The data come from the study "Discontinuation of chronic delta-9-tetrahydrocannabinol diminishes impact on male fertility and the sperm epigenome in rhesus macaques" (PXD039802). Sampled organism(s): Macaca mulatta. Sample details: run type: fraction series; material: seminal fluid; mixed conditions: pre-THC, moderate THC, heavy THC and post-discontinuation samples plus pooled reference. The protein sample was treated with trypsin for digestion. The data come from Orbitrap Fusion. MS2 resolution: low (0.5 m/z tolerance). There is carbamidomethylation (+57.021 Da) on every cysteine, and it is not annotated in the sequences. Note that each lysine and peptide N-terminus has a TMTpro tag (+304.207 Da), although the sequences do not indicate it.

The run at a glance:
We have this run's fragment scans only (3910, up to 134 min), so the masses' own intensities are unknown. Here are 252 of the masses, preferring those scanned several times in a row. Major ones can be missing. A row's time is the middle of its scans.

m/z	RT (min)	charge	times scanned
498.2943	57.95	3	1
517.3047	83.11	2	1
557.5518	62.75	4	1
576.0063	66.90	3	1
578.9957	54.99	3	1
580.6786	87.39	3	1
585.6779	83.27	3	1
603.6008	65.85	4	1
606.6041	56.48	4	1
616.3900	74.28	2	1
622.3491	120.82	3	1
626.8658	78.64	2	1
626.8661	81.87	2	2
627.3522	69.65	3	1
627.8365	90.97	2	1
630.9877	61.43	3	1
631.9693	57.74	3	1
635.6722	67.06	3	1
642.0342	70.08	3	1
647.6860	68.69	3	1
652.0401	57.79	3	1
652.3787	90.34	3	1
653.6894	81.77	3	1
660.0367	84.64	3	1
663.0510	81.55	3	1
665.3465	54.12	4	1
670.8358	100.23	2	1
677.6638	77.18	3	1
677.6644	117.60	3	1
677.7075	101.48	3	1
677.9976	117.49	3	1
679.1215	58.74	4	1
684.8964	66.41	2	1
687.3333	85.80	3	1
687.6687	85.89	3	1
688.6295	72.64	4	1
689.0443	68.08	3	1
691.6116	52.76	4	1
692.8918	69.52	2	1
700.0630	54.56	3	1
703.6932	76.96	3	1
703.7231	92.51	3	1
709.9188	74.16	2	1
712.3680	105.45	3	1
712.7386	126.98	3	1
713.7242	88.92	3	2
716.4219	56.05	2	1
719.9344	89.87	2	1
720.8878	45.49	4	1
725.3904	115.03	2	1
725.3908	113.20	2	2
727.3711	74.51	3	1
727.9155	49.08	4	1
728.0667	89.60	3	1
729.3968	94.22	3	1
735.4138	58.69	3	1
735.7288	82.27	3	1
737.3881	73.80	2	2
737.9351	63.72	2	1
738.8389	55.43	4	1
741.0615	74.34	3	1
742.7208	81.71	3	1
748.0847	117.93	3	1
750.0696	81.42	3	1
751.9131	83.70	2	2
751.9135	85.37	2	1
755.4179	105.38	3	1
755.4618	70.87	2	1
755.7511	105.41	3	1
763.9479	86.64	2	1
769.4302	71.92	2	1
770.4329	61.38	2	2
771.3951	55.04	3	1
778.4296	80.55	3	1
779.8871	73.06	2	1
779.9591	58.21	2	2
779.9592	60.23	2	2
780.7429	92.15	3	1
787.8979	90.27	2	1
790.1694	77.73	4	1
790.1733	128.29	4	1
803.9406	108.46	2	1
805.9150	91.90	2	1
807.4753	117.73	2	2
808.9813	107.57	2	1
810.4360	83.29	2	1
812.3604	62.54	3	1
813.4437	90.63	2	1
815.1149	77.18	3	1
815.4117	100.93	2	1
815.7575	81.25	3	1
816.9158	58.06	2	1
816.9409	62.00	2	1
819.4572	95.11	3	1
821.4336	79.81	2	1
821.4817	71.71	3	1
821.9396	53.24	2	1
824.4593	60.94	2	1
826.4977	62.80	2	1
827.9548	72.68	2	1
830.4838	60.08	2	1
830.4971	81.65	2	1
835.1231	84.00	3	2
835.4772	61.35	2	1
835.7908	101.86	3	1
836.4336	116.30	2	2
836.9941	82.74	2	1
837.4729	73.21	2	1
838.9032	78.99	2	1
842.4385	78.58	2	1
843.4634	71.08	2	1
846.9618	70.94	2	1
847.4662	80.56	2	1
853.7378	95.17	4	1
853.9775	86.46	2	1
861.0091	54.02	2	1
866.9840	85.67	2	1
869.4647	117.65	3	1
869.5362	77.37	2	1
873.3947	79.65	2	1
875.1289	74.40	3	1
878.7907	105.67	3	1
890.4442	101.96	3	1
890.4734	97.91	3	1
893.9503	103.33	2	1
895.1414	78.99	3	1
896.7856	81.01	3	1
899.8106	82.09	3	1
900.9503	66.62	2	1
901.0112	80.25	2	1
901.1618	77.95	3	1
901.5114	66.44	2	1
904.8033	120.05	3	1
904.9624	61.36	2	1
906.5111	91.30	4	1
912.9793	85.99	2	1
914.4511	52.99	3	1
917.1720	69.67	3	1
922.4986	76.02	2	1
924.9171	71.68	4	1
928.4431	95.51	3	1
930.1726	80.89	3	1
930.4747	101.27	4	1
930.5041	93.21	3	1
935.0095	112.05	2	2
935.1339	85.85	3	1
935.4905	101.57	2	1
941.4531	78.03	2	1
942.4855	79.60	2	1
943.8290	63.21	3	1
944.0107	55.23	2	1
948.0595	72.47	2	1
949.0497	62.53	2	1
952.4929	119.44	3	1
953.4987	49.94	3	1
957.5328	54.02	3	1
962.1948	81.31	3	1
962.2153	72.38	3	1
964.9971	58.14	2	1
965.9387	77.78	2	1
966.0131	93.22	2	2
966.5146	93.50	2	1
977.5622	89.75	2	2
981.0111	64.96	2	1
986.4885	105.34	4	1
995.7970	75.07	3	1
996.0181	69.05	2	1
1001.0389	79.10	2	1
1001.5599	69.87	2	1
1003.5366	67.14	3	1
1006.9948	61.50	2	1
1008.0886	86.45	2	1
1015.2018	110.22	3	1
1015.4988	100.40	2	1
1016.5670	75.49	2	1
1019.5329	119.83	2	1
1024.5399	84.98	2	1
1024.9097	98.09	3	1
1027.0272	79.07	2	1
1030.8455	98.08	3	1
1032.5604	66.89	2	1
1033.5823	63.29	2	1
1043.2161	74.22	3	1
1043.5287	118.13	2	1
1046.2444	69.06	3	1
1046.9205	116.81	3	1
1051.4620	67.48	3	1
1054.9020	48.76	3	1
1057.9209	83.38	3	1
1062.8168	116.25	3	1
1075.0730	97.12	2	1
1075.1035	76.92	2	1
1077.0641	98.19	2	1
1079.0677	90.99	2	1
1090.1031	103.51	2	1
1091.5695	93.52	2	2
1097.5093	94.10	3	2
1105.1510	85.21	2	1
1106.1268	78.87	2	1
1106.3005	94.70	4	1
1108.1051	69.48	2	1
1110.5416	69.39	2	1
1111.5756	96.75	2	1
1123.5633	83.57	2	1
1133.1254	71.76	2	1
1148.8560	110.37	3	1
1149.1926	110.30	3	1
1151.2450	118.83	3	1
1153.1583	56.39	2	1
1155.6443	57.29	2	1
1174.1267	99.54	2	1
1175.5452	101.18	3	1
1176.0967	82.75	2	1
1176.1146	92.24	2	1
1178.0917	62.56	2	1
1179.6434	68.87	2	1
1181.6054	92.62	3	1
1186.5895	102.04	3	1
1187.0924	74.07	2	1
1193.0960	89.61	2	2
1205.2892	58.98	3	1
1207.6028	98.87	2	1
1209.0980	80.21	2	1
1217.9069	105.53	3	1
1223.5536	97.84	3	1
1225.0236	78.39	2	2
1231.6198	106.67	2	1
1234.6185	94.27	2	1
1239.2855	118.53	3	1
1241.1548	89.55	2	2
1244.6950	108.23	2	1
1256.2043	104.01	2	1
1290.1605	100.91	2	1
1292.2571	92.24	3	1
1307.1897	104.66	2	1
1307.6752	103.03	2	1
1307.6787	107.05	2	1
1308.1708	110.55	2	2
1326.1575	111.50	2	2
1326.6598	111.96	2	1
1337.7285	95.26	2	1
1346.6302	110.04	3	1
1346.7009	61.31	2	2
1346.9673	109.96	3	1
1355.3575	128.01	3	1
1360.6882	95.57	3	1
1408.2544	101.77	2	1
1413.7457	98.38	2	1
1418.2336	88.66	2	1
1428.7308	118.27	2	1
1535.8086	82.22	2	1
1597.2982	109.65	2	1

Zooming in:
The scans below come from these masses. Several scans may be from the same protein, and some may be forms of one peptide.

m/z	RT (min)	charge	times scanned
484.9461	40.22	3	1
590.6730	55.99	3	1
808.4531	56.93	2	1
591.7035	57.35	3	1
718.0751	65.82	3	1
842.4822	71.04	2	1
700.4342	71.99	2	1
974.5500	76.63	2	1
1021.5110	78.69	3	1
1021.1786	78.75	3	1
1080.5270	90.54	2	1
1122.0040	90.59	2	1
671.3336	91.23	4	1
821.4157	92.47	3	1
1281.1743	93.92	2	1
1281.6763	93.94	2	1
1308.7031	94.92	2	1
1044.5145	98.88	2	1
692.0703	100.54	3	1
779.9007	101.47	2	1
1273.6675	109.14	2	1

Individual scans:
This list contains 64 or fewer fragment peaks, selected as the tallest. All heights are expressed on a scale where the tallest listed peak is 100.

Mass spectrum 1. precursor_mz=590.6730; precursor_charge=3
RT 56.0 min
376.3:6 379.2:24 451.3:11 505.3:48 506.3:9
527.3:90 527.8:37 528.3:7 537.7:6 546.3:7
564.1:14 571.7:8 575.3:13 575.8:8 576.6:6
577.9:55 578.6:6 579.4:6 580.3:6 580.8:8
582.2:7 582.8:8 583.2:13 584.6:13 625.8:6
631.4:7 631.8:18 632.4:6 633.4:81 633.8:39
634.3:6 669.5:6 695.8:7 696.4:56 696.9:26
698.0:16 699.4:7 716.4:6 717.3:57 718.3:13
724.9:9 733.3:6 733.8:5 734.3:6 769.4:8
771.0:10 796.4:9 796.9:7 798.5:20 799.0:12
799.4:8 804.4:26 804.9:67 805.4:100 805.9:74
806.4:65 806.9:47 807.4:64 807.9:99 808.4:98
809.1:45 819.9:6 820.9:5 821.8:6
ID: AEPDKIEGFR, probability 0.99
Protein: Phosphoglycerate kinase (PGK2, F7H0D2)
Peak annotations: y3+ at 379.2 | y6++ at 527.3 | y8++ at 633.4 | b1+ at 376.3 | b2+ at 505.3 | b4+ at 717.3 | b5++ at 575.3 | b6++ at 631.8 | b7++ at 696.4 | b8++ at 724.9 | b9++ at 798.5 | b2+ iso1 at 506.3 | b4+ iso1 at 718.3

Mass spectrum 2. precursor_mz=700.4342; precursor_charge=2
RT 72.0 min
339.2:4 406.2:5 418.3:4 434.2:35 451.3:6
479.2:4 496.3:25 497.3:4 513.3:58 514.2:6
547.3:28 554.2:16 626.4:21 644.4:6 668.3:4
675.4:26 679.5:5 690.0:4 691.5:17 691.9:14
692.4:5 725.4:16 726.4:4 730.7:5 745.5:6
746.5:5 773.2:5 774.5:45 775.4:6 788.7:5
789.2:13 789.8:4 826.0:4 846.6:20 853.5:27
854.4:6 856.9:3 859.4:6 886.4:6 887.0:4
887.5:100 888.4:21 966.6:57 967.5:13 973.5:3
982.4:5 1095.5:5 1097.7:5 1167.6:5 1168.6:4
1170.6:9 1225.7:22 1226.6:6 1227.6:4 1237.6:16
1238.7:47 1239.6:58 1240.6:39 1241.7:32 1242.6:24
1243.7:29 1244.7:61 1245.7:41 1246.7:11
ID: EIQVIPLQR, probability 0.99
Protein: Inositol-1-monophosphatase (IMPA1, A0A1D5R7P5)
Peak annotations: y4+ at 513.3 | y5+ at 626.4 | y6+ at 725.4 | y7+ at 853.5 | y8+ at 966.6 | b1+ at 434.2 | b2+ at 547.3 | b3+ at 675.4 | b4+ at 774.5 | b5+ at 887.5 | b7+ at 1097.7 | b8+ at 1225.7 | y4-NH3+ at 496.3 | a1+ at 406.2 | precursor-H2O++ at 691.5 | y4-NH3+ iso1 at 497.3 | y4+ iso1 at 514.2 | y6+ iso1 at 726.4 | b4+ iso1 at 775.4 | y7+ iso1 at 854.4 | b5+ iso1 at 888.4 | b8+ iso1 at 1226.6

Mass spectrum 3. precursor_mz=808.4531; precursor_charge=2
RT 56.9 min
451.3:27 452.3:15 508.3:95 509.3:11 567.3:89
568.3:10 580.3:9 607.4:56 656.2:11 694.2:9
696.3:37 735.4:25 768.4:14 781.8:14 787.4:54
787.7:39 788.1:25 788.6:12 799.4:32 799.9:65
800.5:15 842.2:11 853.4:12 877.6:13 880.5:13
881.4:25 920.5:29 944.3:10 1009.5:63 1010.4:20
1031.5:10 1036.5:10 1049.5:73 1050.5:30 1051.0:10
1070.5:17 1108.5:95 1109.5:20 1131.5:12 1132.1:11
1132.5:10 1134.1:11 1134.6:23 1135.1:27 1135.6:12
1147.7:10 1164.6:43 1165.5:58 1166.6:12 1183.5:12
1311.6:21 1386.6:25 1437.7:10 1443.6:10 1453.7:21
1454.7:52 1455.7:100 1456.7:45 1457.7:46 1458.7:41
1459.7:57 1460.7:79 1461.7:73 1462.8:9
ID: FDENAQVGK, probability 0.99
Protein: Phosphoglycerate kinase (PGK2, F7H0D2)
Peak annotations: y1+ at 451.3 | y2+ at 508.3 | y3+ at 607.4 | y4+ at 735.4 | y6+ at 920.5 | y7+ at 1049.5 | y8+ at 1164.6 | b1+ at 452.3 | b2+ at 567.3 | b3+ at 696.3 | b5+ at 881.4 | b6+ at 1009.5 | b7+ at 1108.5 | b8+ at 1165.5 | y7-H2O+ at 1031.5 | a5+ at 853.4 | precursor-H2O++ at 799.4 | y2+ iso1 at 509.3 | b2+ iso1 at 568.3 | b6+ iso1 at 1010.4 | y7+ iso1 at 1050.5 | b7+ iso1 at 1109.5 | b8+ iso1 at 1166.6

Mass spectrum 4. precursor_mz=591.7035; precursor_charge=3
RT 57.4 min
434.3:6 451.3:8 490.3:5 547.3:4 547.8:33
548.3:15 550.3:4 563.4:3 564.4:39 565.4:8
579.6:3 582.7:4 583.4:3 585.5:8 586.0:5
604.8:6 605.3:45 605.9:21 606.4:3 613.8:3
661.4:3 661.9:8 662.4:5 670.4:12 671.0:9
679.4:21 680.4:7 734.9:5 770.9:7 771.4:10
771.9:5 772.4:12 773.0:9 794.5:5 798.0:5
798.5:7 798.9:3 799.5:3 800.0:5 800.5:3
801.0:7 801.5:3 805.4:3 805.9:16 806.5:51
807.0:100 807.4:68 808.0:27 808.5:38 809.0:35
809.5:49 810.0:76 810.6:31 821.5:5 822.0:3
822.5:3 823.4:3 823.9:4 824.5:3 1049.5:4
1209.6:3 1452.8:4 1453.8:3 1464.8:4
ID: ELKDDLK, probability 0.99
Protein: Annexin (ANXA3, F6Z8Y2)
Peak annotations: y1+ at 451.3 | y2+ at 564.4 | y3+ at 679.4 | y4+ at 794.5 | y5++ at 613.8 | y6++ at 670.4 | b3++ at 490.3 | b4++ at 547.8 | b5+ at 1209.6 | b5++ at 605.3 | y2+ iso1 at 565.4 | y3+ iso1 at 680.4

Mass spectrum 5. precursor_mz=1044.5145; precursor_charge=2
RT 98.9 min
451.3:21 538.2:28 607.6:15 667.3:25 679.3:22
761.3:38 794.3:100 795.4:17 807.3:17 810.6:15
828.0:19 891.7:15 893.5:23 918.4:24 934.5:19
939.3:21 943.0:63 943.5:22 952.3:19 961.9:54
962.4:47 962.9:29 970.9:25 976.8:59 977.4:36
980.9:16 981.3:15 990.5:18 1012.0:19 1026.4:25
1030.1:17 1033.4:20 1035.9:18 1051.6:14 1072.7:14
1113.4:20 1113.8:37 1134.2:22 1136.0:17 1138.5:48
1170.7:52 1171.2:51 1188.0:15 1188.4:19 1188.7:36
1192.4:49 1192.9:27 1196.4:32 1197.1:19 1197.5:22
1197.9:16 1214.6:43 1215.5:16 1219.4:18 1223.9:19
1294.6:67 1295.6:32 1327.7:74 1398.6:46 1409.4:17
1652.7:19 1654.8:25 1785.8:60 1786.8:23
ID: MTAADGTVYIAQQMHF, probability 0.99
Protein: Carbonic anhydrase (CA6, F7GGG0)
Peak annotations: y6+ at 761.3 | y11+ at 1294.6 | y15+ at 1652.7 | b4+ at 679.3 | b5+ at 794.3 | b7+ at 952.3 | b8+ at 1051.6 | b9+ at 1214.6 | b10+ at 1327.7 | b11+ at 1398.6 | b13+ at 1654.8 | b14+ at 1785.8 | b15++ at 961.9 | b7-H2O+ at 934.5 | b9-H2O+ at 1196.4 | b5+ iso1 at 795.4 | b9+ iso1 at 1215.5 | y11+ iso1 at 1295.6 | b14+ iso1 at 1786.8

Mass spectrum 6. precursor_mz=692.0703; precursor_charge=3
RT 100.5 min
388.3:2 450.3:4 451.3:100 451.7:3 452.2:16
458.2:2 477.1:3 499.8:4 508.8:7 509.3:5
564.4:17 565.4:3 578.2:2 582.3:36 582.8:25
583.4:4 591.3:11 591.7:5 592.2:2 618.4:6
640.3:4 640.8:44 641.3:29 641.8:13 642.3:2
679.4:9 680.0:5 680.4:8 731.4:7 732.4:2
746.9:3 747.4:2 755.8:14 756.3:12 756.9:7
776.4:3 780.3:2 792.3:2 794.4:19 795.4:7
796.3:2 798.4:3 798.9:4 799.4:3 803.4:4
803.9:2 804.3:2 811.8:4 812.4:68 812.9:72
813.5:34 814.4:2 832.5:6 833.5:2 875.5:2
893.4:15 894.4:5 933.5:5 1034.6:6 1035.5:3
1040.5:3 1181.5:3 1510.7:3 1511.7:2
ID: DVVLTTTFVDDIK, probability 0.99
Protein: Complement component C9 (C9, F7GRY2)
Peak annotations: y1+ at 451.3 | y2+ at 564.4 | y3+ at 679.4 | y4+ at 794.4 | y5+ at 893.4 | y6+ at 1040.5 | b3+ at 618.4 | b4+ at 731.4 | b5+ at 832.5 | b6+ at 933.5 | b7+ at 1034.6 | b8+ at 1181.5 | b8++ at 591.3 | b9++ at 640.8 | b11+ at 1510.7 | b11++ at 755.8 | b12++ at 812.9 | y4-H2O+ at 776.4 | b6-H2O++ at 458.2 | b7-H2O++ at 508.8 | b8-H2O++ at 582.3 | b11-H2O++ at 746.9 | b12-H2O++ at 803.4 | y2+ iso1 at 565.4 | b4+ iso1 at 732.4 | y4+ iso1 at 795.4 | b5+ iso1 at 833.5 | y5+ iso1 at 894.4 | b7+ iso1 at 1035.5 | b11+ iso1 at 1511.7

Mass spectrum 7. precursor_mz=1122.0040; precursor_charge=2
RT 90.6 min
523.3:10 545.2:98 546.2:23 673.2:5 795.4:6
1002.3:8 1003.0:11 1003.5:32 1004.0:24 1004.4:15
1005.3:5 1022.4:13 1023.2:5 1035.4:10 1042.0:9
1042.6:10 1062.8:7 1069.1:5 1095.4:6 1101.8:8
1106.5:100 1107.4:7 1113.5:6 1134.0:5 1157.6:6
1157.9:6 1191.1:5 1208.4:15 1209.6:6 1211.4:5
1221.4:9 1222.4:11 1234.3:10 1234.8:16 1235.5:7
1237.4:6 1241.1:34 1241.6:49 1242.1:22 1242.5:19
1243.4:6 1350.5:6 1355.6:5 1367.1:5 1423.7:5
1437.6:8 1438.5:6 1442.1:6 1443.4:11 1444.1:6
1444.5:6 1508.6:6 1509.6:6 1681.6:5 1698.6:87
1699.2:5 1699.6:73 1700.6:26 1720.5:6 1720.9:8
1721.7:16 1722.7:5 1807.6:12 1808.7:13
ID: MSPWSEWSQCDPCLR, probability 0.99
Protein: Complement component C9 (C9, F7GRY2)
Peak annotations: y4+ at 545.2 | y8+ at 1035.4 | y9+ at 1221.4 | y10+ at 1350.5 | y11+ at 1437.6 | y13+ at 1720.5 | y14+ at 1807.6 | b2+ at 523.3 | b6+ at 1022.4 | b7+ at 1208.4 | b9+ at 1423.7 | b11+ at 1698.6 | b11-NH3+ at 1681.6 | y4+ iso1 at 546.2 | b6+ iso1 at 1023.2 | y11+ iso1 at 1438.5 | y14+ iso1 at 1808.7

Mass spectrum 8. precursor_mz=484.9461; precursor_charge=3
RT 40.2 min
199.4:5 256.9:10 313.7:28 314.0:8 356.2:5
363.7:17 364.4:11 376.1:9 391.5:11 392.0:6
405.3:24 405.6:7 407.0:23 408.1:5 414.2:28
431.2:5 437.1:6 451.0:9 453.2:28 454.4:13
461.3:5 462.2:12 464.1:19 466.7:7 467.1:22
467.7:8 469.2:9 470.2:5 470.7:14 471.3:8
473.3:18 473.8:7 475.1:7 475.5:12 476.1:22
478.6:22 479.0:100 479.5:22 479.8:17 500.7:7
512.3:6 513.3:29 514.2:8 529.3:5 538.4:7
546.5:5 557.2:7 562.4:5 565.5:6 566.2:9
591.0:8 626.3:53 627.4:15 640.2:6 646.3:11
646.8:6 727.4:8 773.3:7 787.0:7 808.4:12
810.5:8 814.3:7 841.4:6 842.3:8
ID: AHVNTPPLGSR, probability 0.99
Protein: Carbonic anhydrase (CA6, F7GGG0)
Peak annotations: y5+ at 529.3 | y6+ at 626.3 | y6++ at 313.7 | y7+ at 727.4 | y7++ at 364.4 | y8+ at 841.4 | y9++ at 470.7 | b1+ at 376.1 | b2+ at 513.3 | b4++ at 363.7 | b5-H2O++ at 405.3 | b5++ or y4-H2O+ at 414.2 | precursor-H2O+++ at 479.0 | b2+ iso1 at 514.2 | y6+ iso1 at 627.4

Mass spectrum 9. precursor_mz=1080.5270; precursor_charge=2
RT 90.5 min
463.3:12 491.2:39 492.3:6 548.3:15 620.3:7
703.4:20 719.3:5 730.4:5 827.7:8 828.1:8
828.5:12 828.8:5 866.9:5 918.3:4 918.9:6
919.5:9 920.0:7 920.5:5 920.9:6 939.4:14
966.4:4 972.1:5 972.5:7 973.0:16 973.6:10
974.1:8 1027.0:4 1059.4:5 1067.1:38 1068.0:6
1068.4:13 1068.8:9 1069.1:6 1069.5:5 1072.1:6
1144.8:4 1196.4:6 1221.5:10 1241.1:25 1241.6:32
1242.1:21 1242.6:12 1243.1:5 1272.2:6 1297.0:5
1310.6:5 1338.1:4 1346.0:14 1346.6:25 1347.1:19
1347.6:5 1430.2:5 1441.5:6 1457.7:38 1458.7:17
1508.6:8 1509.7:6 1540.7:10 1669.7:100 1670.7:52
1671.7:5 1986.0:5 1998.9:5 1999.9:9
ID: WPDFNQEGYVGGTMVR, probability 0.99
Protein: Polypeptide N-acetylgalactosaminyltransferase (GALNT2, A0A1D5RIQ7)
Peak annotations: y6+ at 620.3 | y7+ at 719.3 | y9+ at 939.4 | y10+ at 1068.4 | y11+ at 1196.4 | y12+ at 1310.6 | y13+ at 1457.7 | y15+ at 1669.7 | b1+ at 491.2 | b3+ at 703.4 | b7+ at 1221.5 | b9+ at 1441.5 | b10+ at 1540.7 | b15+ at 1986.0 | a1+ at 463.3 | b1+ iso1 at 492.3 | y13+ iso1 at 1458.7 | y15+ iso1 at 1670.7

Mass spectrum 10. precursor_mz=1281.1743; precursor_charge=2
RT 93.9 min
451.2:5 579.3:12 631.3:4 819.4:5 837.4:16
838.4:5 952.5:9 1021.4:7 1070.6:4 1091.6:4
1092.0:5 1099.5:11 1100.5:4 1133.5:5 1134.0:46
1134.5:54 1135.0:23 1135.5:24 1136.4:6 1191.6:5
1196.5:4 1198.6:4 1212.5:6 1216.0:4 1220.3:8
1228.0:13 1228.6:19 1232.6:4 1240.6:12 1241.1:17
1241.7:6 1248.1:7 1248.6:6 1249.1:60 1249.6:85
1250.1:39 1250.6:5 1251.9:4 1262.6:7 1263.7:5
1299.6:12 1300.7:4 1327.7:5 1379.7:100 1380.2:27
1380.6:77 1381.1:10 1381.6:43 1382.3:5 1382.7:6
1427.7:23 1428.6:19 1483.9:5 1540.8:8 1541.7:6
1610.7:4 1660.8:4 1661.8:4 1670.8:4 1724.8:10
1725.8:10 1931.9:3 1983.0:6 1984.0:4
ID: VLNNM(+15.99)EIGASLFDEEGAK, probability 0.99
Protein: Phosphoglycerate kinase (PGK2, F7H0D2)
Peak annotations: y1+ at 451.2 | y3+ at 579.3 | y5+ at 837.4 | y6+ at 952.5 | y7+ at 1099.5 | y8+ at 1212.5 | y9+ at 1299.6 | y11+ at 1427.7 | y12+ at 1540.8 | b3+ at 631.3 | b6+ at 1021.4 | b7+ at 1134.5 | b8+ at 1191.6 | b9+ at 1262.6 | b13+ at 1724.8 | b15+ at 1983.0 | y5-H2O+ at 819.4 | y17-H2O++ at 1070.6 | y5+ iso1 at 838.4 | y7+ iso1 at 1100.5 | b9+ iso1 at 1263.7 | y9+ iso1 at 1300.7 | y11+ iso1 at 1428.6 | y12+ iso1 at 1541.7 | b13+ iso1 at 1725.8 | b15+ iso1 at 1984.0

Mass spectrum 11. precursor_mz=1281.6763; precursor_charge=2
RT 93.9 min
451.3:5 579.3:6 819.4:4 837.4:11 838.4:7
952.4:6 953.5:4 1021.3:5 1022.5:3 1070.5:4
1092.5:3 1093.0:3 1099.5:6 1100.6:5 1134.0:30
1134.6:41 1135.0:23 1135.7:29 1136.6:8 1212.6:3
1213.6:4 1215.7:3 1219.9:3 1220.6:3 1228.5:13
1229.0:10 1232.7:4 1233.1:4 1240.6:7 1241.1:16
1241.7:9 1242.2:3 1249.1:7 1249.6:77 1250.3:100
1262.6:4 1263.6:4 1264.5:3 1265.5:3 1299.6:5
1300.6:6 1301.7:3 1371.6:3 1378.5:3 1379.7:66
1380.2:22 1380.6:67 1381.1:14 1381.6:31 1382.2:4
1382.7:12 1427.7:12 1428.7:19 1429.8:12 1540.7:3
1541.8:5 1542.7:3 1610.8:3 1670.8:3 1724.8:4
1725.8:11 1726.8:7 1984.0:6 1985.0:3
ID: no confident match

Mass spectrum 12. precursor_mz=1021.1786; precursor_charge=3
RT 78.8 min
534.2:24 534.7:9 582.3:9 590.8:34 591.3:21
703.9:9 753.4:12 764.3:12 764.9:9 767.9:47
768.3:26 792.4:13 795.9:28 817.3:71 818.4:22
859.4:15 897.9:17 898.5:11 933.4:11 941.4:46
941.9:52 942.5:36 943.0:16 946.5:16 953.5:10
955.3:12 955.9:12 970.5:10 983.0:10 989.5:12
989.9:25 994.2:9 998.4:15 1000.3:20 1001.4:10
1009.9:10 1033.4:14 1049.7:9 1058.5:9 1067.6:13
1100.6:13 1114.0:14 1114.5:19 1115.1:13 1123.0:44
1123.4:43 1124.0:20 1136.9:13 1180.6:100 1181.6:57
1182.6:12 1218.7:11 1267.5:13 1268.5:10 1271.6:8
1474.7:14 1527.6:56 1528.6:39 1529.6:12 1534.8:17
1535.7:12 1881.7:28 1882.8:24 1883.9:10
ID: NHNGLLNLPQEPYSFSEPAQQAM(+15.99)R, probability 0.90
Protein: Lysosomal alpha-glucosidase (GAA, F7AD90)
Peak annotations: y7+ at 817.3 | y8+ at 946.5 | y9+ at 1033.4 | y11+ at 1267.5 | y13+ at 1527.6 | y13++ at 764.3 | y16+ at 1881.7 | y17++ at 998.4 | b6+ at 953.5 | b7+ at 1067.6 | b7++ at 534.2 | b11+ at 1534.8 | b11++ at 767.9 | b13++ at 897.9 | b16++ at 1058.5 | b17++ at 1123.0 | b20++ at 1271.6 | b17-H2O++ at 1114.0 | b8++ or y10++ at 590.8 | y16++ or b14++ at 941.4 | b8+ or y10+ at 1180.6 | y7+ iso1 at 818.4 | y11+ iso1 at 1268.5 | y13+ iso1 at 1528.6 | b11+ iso1 at 1535.7 | y16+ iso1 at 1882.8

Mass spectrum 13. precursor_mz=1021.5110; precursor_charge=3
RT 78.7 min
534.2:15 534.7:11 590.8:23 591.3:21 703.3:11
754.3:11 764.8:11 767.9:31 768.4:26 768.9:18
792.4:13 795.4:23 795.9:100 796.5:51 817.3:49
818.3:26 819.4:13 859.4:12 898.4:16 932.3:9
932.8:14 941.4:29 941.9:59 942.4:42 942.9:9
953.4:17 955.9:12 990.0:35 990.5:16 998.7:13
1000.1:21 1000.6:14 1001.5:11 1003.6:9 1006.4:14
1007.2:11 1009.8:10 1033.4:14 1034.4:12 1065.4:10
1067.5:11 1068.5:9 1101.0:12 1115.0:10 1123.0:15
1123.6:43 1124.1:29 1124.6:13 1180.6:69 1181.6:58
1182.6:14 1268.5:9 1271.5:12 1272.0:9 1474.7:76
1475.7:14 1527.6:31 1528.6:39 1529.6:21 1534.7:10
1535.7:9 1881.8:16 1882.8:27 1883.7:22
ID: NHNGLLNLPQEPYSFSEPAQ(+0.98)QAM(+15.99)R, probability 0.30; alternatively NHNGLLNLPQEPYSFSEPAQQ(+0.98)AM(+15.99)R, probability 0.15; alternatively NHN(+0.98)GLLNLPQEPYSFSEPAQQAM(+15.99)R, probability 0.05
The peaks do not settle the modification site.
Protein: Lysosomal alpha-glucosidase (GAA, F7AD90), if the peptide is right
Peak annotations for the leading candidate: y7+ at 818.3 | y9+ at 1034.4 | y11+ at 1268.5 | y13+ at 1528.6 | y13++ at 764.8 | y16+ at 1882.8 | y16++ at 942.4 | y17++ at 998.7 | b6+ at 953.4 | b7+ at 1067.5 | b7++ at 534.2 | b8+ at 1180.6 | b8++ at 590.8 | b11+ at 1534.7 | b11++ at 767.9 | b13++ at 898.4 | b14++ at 941.4 | b17++ at 1123.6 | b20++ at 1271.5 | b10++ or y6-H2O+ at 703.3 | y7+ iso1 at 819.4 | b7+ iso1 at 1068.5 | b8+ iso1 at 1181.6 | y13+ iso1 at 1529.6 | b11+ iso1 at 1535.7 | y16+ iso1 at 1883.7

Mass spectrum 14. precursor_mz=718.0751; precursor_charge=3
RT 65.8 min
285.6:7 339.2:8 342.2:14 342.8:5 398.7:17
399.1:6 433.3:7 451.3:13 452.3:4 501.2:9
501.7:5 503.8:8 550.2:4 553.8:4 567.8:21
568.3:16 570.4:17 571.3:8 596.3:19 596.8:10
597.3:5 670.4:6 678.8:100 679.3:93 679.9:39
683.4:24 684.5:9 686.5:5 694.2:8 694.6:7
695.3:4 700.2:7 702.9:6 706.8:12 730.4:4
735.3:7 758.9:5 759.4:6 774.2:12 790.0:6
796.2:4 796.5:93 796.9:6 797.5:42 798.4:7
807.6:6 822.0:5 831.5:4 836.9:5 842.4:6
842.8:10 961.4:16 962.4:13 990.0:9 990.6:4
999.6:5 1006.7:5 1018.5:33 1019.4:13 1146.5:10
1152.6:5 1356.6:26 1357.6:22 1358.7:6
ID: AGHIIPLQGPGLTTTESR, probability 0.99
Protein: Lysosomal alpha-glucosidase (GAA, F7AD90)
Peak annotations: y6+ at 694.2 | y9+ at 961.4 | y10+ at 1018.5 | y11+ at 1146.5 | y13+ at 1356.6 | y13++ at 678.8 | y14++ at 735.3 | b2+ at 433.3 | b3+ at 570.4 | b3++ at 285.6 | b4+ at 683.4 | b4++ at 342.2 | b5+ at 796.5 | b5++ at 398.7 | b7+ at 1006.7 | b7++ at 503.8 | b8++ at 567.8 | b9++ at 596.3 | b14++ at 831.5 | b17++ at 990.0 | b14-H2O++ at 822.0 | y10-NH3++ or y10-H2O++ at 501.2 | b3+ iso1 at 571.3 | b4+ iso1 at 684.5 | y10+ iso1 at 1019.4 | y13+ iso1 at 1357.6

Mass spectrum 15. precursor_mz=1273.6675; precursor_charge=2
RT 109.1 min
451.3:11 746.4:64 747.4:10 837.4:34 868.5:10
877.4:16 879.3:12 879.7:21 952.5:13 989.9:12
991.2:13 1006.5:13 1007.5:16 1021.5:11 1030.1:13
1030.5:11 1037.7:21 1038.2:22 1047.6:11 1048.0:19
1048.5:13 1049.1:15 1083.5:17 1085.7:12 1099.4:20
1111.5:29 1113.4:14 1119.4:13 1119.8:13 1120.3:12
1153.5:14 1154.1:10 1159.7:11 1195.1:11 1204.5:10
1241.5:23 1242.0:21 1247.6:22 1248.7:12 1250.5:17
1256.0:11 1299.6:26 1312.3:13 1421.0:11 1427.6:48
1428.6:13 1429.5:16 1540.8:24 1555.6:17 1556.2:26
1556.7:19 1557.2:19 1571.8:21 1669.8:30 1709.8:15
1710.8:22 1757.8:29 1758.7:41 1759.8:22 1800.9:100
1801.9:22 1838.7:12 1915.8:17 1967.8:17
Compared with scan 10, this peptide measures about 15.01 Da lighter. The peaks in common include scan 10's y1+, y5+, y6+, y7+, y9+, y11+ and y12+. Shifted by that mass: scan 10's b6+ to 1006.5, b7+ to 1119.4, b9+ to 1247.6, b13+ to 1709.8, b15+ to 1967.8.
ID: VLNN(+0.98)MEIGASLFDEEGAK, probability 0.80; alternatively VLN(+0.98)NMEIGASLFDEEGAK, probability 0.15
The peaks do not settle the modification site.
Protein: Phosphoglycerate kinase (PGK2, F7H0D2)
Peak annotations for the leading candidate: y1+ at 451.3 | y5+ at 837.4 | y6+ at 952.5 | y7+ at 1099.4 | y9+ at 1299.6 | y11+ at 1427.6 | y12+ at 1540.8 | y13+ at 1669.8 | y14+ at 1800.9 | y15+ at 1915.8 | b4+ at 746.4 | b5+ at 877.4 | b6+ at 1006.5 | b7+ at 1119.4 | b9+ at 1247.6 | b13+ at 1709.8 | b15+ at 1967.8 | b8-NH3+ at 1159.7 | b4+ iso1 at 747.4 | b9+ iso1 at 1248.7 | y11+ iso1 at 1428.6 | y14+ iso1 at 1801.9

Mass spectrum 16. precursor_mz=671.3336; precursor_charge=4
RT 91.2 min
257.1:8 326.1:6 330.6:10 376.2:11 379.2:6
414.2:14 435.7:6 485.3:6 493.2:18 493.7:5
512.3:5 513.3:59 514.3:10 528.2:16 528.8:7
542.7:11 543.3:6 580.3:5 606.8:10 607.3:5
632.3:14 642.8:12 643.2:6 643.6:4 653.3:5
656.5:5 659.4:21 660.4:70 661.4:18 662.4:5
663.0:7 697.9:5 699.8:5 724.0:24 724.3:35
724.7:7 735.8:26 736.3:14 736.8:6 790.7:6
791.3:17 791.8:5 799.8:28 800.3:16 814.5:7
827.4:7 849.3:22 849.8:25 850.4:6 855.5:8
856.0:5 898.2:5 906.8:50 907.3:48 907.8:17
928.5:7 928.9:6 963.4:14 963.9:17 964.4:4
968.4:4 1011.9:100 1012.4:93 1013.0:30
ID: AHFPLDVQWNDLDYMDSRR, probability 0.99
Protein: Lysosomal alpha-glucosidase (GAA, F7AD90)
Peak annotations: y6+ at 827.4 | y6++ at 414.2 | y11++ at 735.8 | y12++ at 799.8 | y13++ at 849.8 | y14++ at 906.8 | y15++ at 963.9 | y16++ at 1011.9 | y17+++ at 724.3 | b1+ at 376.2 | b2+ at 513.3 | b2++ at 257.1 | b3+ at 660.4 | b3++ at 330.6 | b4++ at 379.2 | b5++ at 435.7 | b6++ at 493.2 | b7++ at 542.7 | b8++ at 606.8 | b9++ at 699.8 | b11++ at 814.5 | b13++ at 928.5 | a3+ at 632.3 | y10++ or y15+++ at 642.8 | b2+ iso1 at 514.3 | b3+ iso1 at 661.4

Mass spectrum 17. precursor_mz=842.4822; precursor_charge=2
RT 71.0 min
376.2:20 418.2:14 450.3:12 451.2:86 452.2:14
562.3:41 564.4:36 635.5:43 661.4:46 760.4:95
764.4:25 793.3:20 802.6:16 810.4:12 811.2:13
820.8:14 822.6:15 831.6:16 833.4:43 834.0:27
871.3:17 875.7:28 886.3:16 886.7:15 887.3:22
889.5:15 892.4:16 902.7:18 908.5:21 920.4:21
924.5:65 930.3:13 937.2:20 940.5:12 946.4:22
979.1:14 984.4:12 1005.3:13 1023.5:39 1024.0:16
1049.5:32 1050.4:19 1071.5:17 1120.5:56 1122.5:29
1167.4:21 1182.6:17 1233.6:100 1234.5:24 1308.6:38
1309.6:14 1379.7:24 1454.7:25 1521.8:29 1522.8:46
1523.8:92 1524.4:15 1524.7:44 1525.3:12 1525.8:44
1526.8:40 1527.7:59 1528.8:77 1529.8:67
ID: AGEVVCEALK, probability 0.99
Protein: Inositol-1-monophosphatase (IMPA1, A0A1D5R7P5)
Peak annotations: y1+ at 451.2 | y2+ at 564.4 | y3+ at 635.5 | y4+ at 764.4 | y5+ at 924.5 | y6+ at 1023.5 | y7+ at 1122.5 | y9+ at 1308.6 | b1+ at 376.2 | b3+ at 562.3 | b4+ at 661.4 | b5+ at 760.4 | b6+ at 920.4 | b7+ at 1049.5 | b8+ at 1120.5 | b9+ at 1233.6 | a6+ at 892.4 | precursor-H2O++ at 833.4 | y1+ iso1 at 452.2 | b7+ iso1 at 1050.4 | b9+ iso1 at 1234.5 | y9+ iso1 at 1309.6

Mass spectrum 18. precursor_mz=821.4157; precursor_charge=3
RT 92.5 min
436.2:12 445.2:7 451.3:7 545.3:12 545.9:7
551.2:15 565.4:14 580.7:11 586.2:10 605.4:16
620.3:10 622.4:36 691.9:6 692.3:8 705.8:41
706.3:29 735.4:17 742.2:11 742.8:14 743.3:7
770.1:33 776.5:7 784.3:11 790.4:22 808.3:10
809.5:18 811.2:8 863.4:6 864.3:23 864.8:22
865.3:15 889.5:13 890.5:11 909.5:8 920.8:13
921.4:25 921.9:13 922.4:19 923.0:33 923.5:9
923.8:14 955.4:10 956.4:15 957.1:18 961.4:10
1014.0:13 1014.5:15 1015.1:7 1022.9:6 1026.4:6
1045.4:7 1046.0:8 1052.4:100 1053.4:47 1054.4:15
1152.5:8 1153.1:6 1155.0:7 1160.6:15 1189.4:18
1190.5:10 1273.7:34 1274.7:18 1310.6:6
ID: ISDLGVAEALHPFAADDTCR, probability 0.99
Protein: Serine/threonine-protein kinase STK11 (STK11, H9ETP1)
Peak annotations: y3+ at 436.2 | y4+ at 551.2 | y7+ at 808.3 | y8+ at 955.4 | y9+ at 1052.4 | y10+ at 1189.4 | y19++ at 1022.9 | b3+ at 620.3 | b5+ at 790.4 | b6+ at 889.5 | b6++ at 445.2 | b9+ at 1160.6 | b10+ at 1273.7 | b11++ at 705.8 | b14++ at 863.4 | b16++ at 956.4 | y13-H2O++ at 742.8 | b17++ or y19-H2O++ at 1014.0 | y9+ iso1 at 1053.4 | y10+ iso1 at 1190.5 | b10+ iso1 at 1274.7

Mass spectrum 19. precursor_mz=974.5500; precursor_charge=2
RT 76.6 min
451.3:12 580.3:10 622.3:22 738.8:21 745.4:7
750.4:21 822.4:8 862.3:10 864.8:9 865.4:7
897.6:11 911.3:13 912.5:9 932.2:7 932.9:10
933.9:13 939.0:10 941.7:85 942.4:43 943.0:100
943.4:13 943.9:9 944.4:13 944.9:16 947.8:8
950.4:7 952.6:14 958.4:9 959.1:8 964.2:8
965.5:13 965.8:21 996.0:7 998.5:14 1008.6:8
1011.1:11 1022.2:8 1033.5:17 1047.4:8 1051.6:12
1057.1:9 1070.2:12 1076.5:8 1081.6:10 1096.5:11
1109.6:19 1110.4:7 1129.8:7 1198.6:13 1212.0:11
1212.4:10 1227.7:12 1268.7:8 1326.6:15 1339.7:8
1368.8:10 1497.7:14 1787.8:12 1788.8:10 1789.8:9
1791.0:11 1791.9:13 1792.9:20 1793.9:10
ID: TTDVTQTFGIEK, probability 0.99
Protein: Hepatocyte growth factor activator serine protease (EGK_00031, G7MFS9)
Peak annotations: y1+ at 451.3 | y2+ at 580.3 | y4+ at 750.4 | y5+ at 897.6 | y6+ at 998.5 | y8+ at 1227.7 | y9+ at 1326.6 | b3+ at 622.3 | b5+ at 822.4 | b6+ at 950.4 | b7+ at 1051.6 | b8+ at 1198.6 | b10+ at 1368.8 | b11+ at 1497.7 | y7-NH3+ at 1109.6 | b7-H2O+ at 1033.5 | precursor-H2O++ at 965.5 | y7-NH3+ iso1 at 1110.4

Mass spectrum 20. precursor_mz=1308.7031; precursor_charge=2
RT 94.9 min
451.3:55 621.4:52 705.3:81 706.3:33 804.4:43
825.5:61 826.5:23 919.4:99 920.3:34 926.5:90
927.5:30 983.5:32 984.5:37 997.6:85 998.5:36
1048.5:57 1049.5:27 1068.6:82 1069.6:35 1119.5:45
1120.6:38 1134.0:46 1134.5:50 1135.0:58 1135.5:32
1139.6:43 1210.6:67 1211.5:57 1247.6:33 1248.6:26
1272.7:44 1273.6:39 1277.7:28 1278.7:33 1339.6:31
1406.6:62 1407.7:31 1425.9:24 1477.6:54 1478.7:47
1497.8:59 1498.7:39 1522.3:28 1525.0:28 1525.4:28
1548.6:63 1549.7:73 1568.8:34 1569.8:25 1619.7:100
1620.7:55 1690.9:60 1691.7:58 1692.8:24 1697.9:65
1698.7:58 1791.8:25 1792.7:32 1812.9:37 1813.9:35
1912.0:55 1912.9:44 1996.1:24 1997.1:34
ID: ATLDVDEAGTEAAAATGFAVK, probability 0.99
Protein: Serpin family A member 4 (SERPINA4, A0A5F7ZU91)
Peak annotations: y1+ at 451.3 | y3+ at 621.4 | y5+ at 825.5 | y6+ at 926.5 | y7+ at 997.6 | y8+ at 1068.6 | y9+ at 1139.6 | y10+ at 1210.6 | y11+ at 1339.6 | y13+ at 1497.8 | y14+ at 1568.8 | y15+ at 1697.9 | y16+ at 1812.9 | y17+ at 1912.0 | b4+ at 705.3 | b5+ at 804.4 | b6+ at 919.4 | b7+ at 1048.5 | b8+ at 1119.5 | b10+ at 1277.7 | b11+ at 1406.6 | b12+ at 1477.6 | b13+ at 1548.6 | b14+ at 1619.7 | b15+ at 1690.9 | b16+ at 1791.8 | b18+ at 1996.1 | b4+ iso1 at 706.3 | y5+ iso1 at 826.5 | b6+ iso1 at 920.3 | y6+ iso1 at 927.5 | y7+ iso1 at 998.5 | b7+ iso1 at 1049.5 | y8+ iso1 at 1069.6 | b8+ iso1 at 1120.6 | y10+ iso1 at 1211.5 | b11+ iso1 at 1407.7 | b12+ iso1 at 1478.7 | y13+ iso1 at 1498.7 | b13+ iso1 at 1549.7 | y14+ iso1 at 1569.8 | b14+ iso1 at 1620.7 | b15+ iso1 at 1691.7 | y15+ iso1 at 1698.7 | b16+ iso1 at 1792.7 | y16+ iso1 at 1813.9 | y17+ iso1 at 1912.9 | b18+ iso1 at 1997.1

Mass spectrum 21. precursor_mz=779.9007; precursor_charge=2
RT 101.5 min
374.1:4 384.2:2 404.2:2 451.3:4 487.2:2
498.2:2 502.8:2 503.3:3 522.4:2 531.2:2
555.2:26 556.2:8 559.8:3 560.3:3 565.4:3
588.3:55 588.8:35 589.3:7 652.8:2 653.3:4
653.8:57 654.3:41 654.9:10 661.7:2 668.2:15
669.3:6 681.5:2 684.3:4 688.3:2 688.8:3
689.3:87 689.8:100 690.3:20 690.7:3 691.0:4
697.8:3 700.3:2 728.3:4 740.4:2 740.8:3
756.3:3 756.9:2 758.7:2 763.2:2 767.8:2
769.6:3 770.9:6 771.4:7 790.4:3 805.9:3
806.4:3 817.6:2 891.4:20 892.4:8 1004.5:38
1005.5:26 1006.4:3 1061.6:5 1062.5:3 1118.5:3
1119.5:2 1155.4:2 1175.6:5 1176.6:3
ID: VNEMIIGGGMAY, probability 0.90
Protein: Phosphoglycerate kinase (PGK2, F7H0D2)
Peak annotations: y3+ at 384.2 | y5+ at 498.2 | y6+ at 555.2 | y7+ at 668.2 | y11+ at 1155.4 | b1+ at 404.2 | b5+ at 891.4 | b6+ at 1004.5 | b7+ at 1061.6 | b8+ at 1118.5 | b9+ at 1175.6 | precursor-H2O++ at 770.9 | y6+ iso1 at 556.2 | y7+ iso1 at 669.3 | b5+ iso1 at 892.4 | b6+ iso1 at 1005.5 | b7+ iso1 at 1062.5 | b8+ iso1 at 1119.5 | b9+ iso1 at 1176.6

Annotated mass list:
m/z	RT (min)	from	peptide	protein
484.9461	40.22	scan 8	AHVNTPPLGSR	CA6
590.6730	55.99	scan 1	AEPDKIEGFR	PGK2
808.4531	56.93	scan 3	FDENAQVGK	PGK2
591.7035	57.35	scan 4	ELKDDLK	ANXA3
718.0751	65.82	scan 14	AGHIIPLQGPGLTTTESR	GAA
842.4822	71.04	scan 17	AGEVVCEALK	IMPA1
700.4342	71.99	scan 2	EIQVIPLQR	IMPA1
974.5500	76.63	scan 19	TTDVTQTFGIEK	Hepatocyte growth factor activator serine protease (G7MFS9)
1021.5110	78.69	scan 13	NHNGLLNLPQEPYSFSEPAQ(+0.98)QAM(+15.99)R (only a guess)	GAA, if the peptide is right
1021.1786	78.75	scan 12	NHNGLLNLPQEPYSFSEPAQQAM(+15.99)R	GAA
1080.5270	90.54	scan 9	WPDFNQEGYVGGTMVR	GALNT2
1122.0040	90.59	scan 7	MSPWSEWSQCDPCLR	Complement component C9 (F7GRY2)
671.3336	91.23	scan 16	AHFPLDVQWNDLDYMDSRR	GAA
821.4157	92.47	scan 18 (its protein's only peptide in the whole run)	ISDLGVAEALHPFAADDTCR	STK11 (rests on one peptide)
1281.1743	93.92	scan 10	VLNNM(+15.99)EIGASLFDEEGAK	PGK2
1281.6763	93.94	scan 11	not assigned	-
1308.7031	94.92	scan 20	ATLDVDEAGTEAAAATGFAVK	SERPINA4
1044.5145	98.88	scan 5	MTAADGTVYIAQQMHF	CA6
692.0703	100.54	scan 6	DVVLTTTFVDDIK	Complement component C9 (F7GRY2)
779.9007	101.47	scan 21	VNEMIIGGGMAY	PGK2
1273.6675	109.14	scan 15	VLNN(+0.98)MEIGASLFDEEGAK (site uncertain)	PGK2

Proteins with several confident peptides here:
- Scans 1, 3, 10, 15 and 21: 4 peptides of Phosphoglycerate kinase (PGK2, F7H0D2). These scans cover residues 122-131, 211-222, 227-244 and 272-280 of its 377 residues.
- Scans 2 and 17: 2 peptides of Inositol-1-monophosphatase (IMPA1, A0A1D5R7P5). These scans cover residues 71-80 and 317-325 of its 329 residues.
- Scans 5 and 8: 2 peptides of Carbonic anhydrase (CA6, F7GGG0). These scans cover residues 101-116 and 302-312 of its 336 residues.
- Scans 6 and 7: 2 peptides of Complement component C9 (C9, F7GRY2). These scans cover residues 45-59 and 314-326 of its 561 residues.
- Scans 12, 14 and 16: 3 peptides of Lysosomal alpha-glucosidase (GAA, F7AD90). These scans cover residues 394-412, 673-696 and 820-837 of its 952 residues. Scan 13 may belong here too.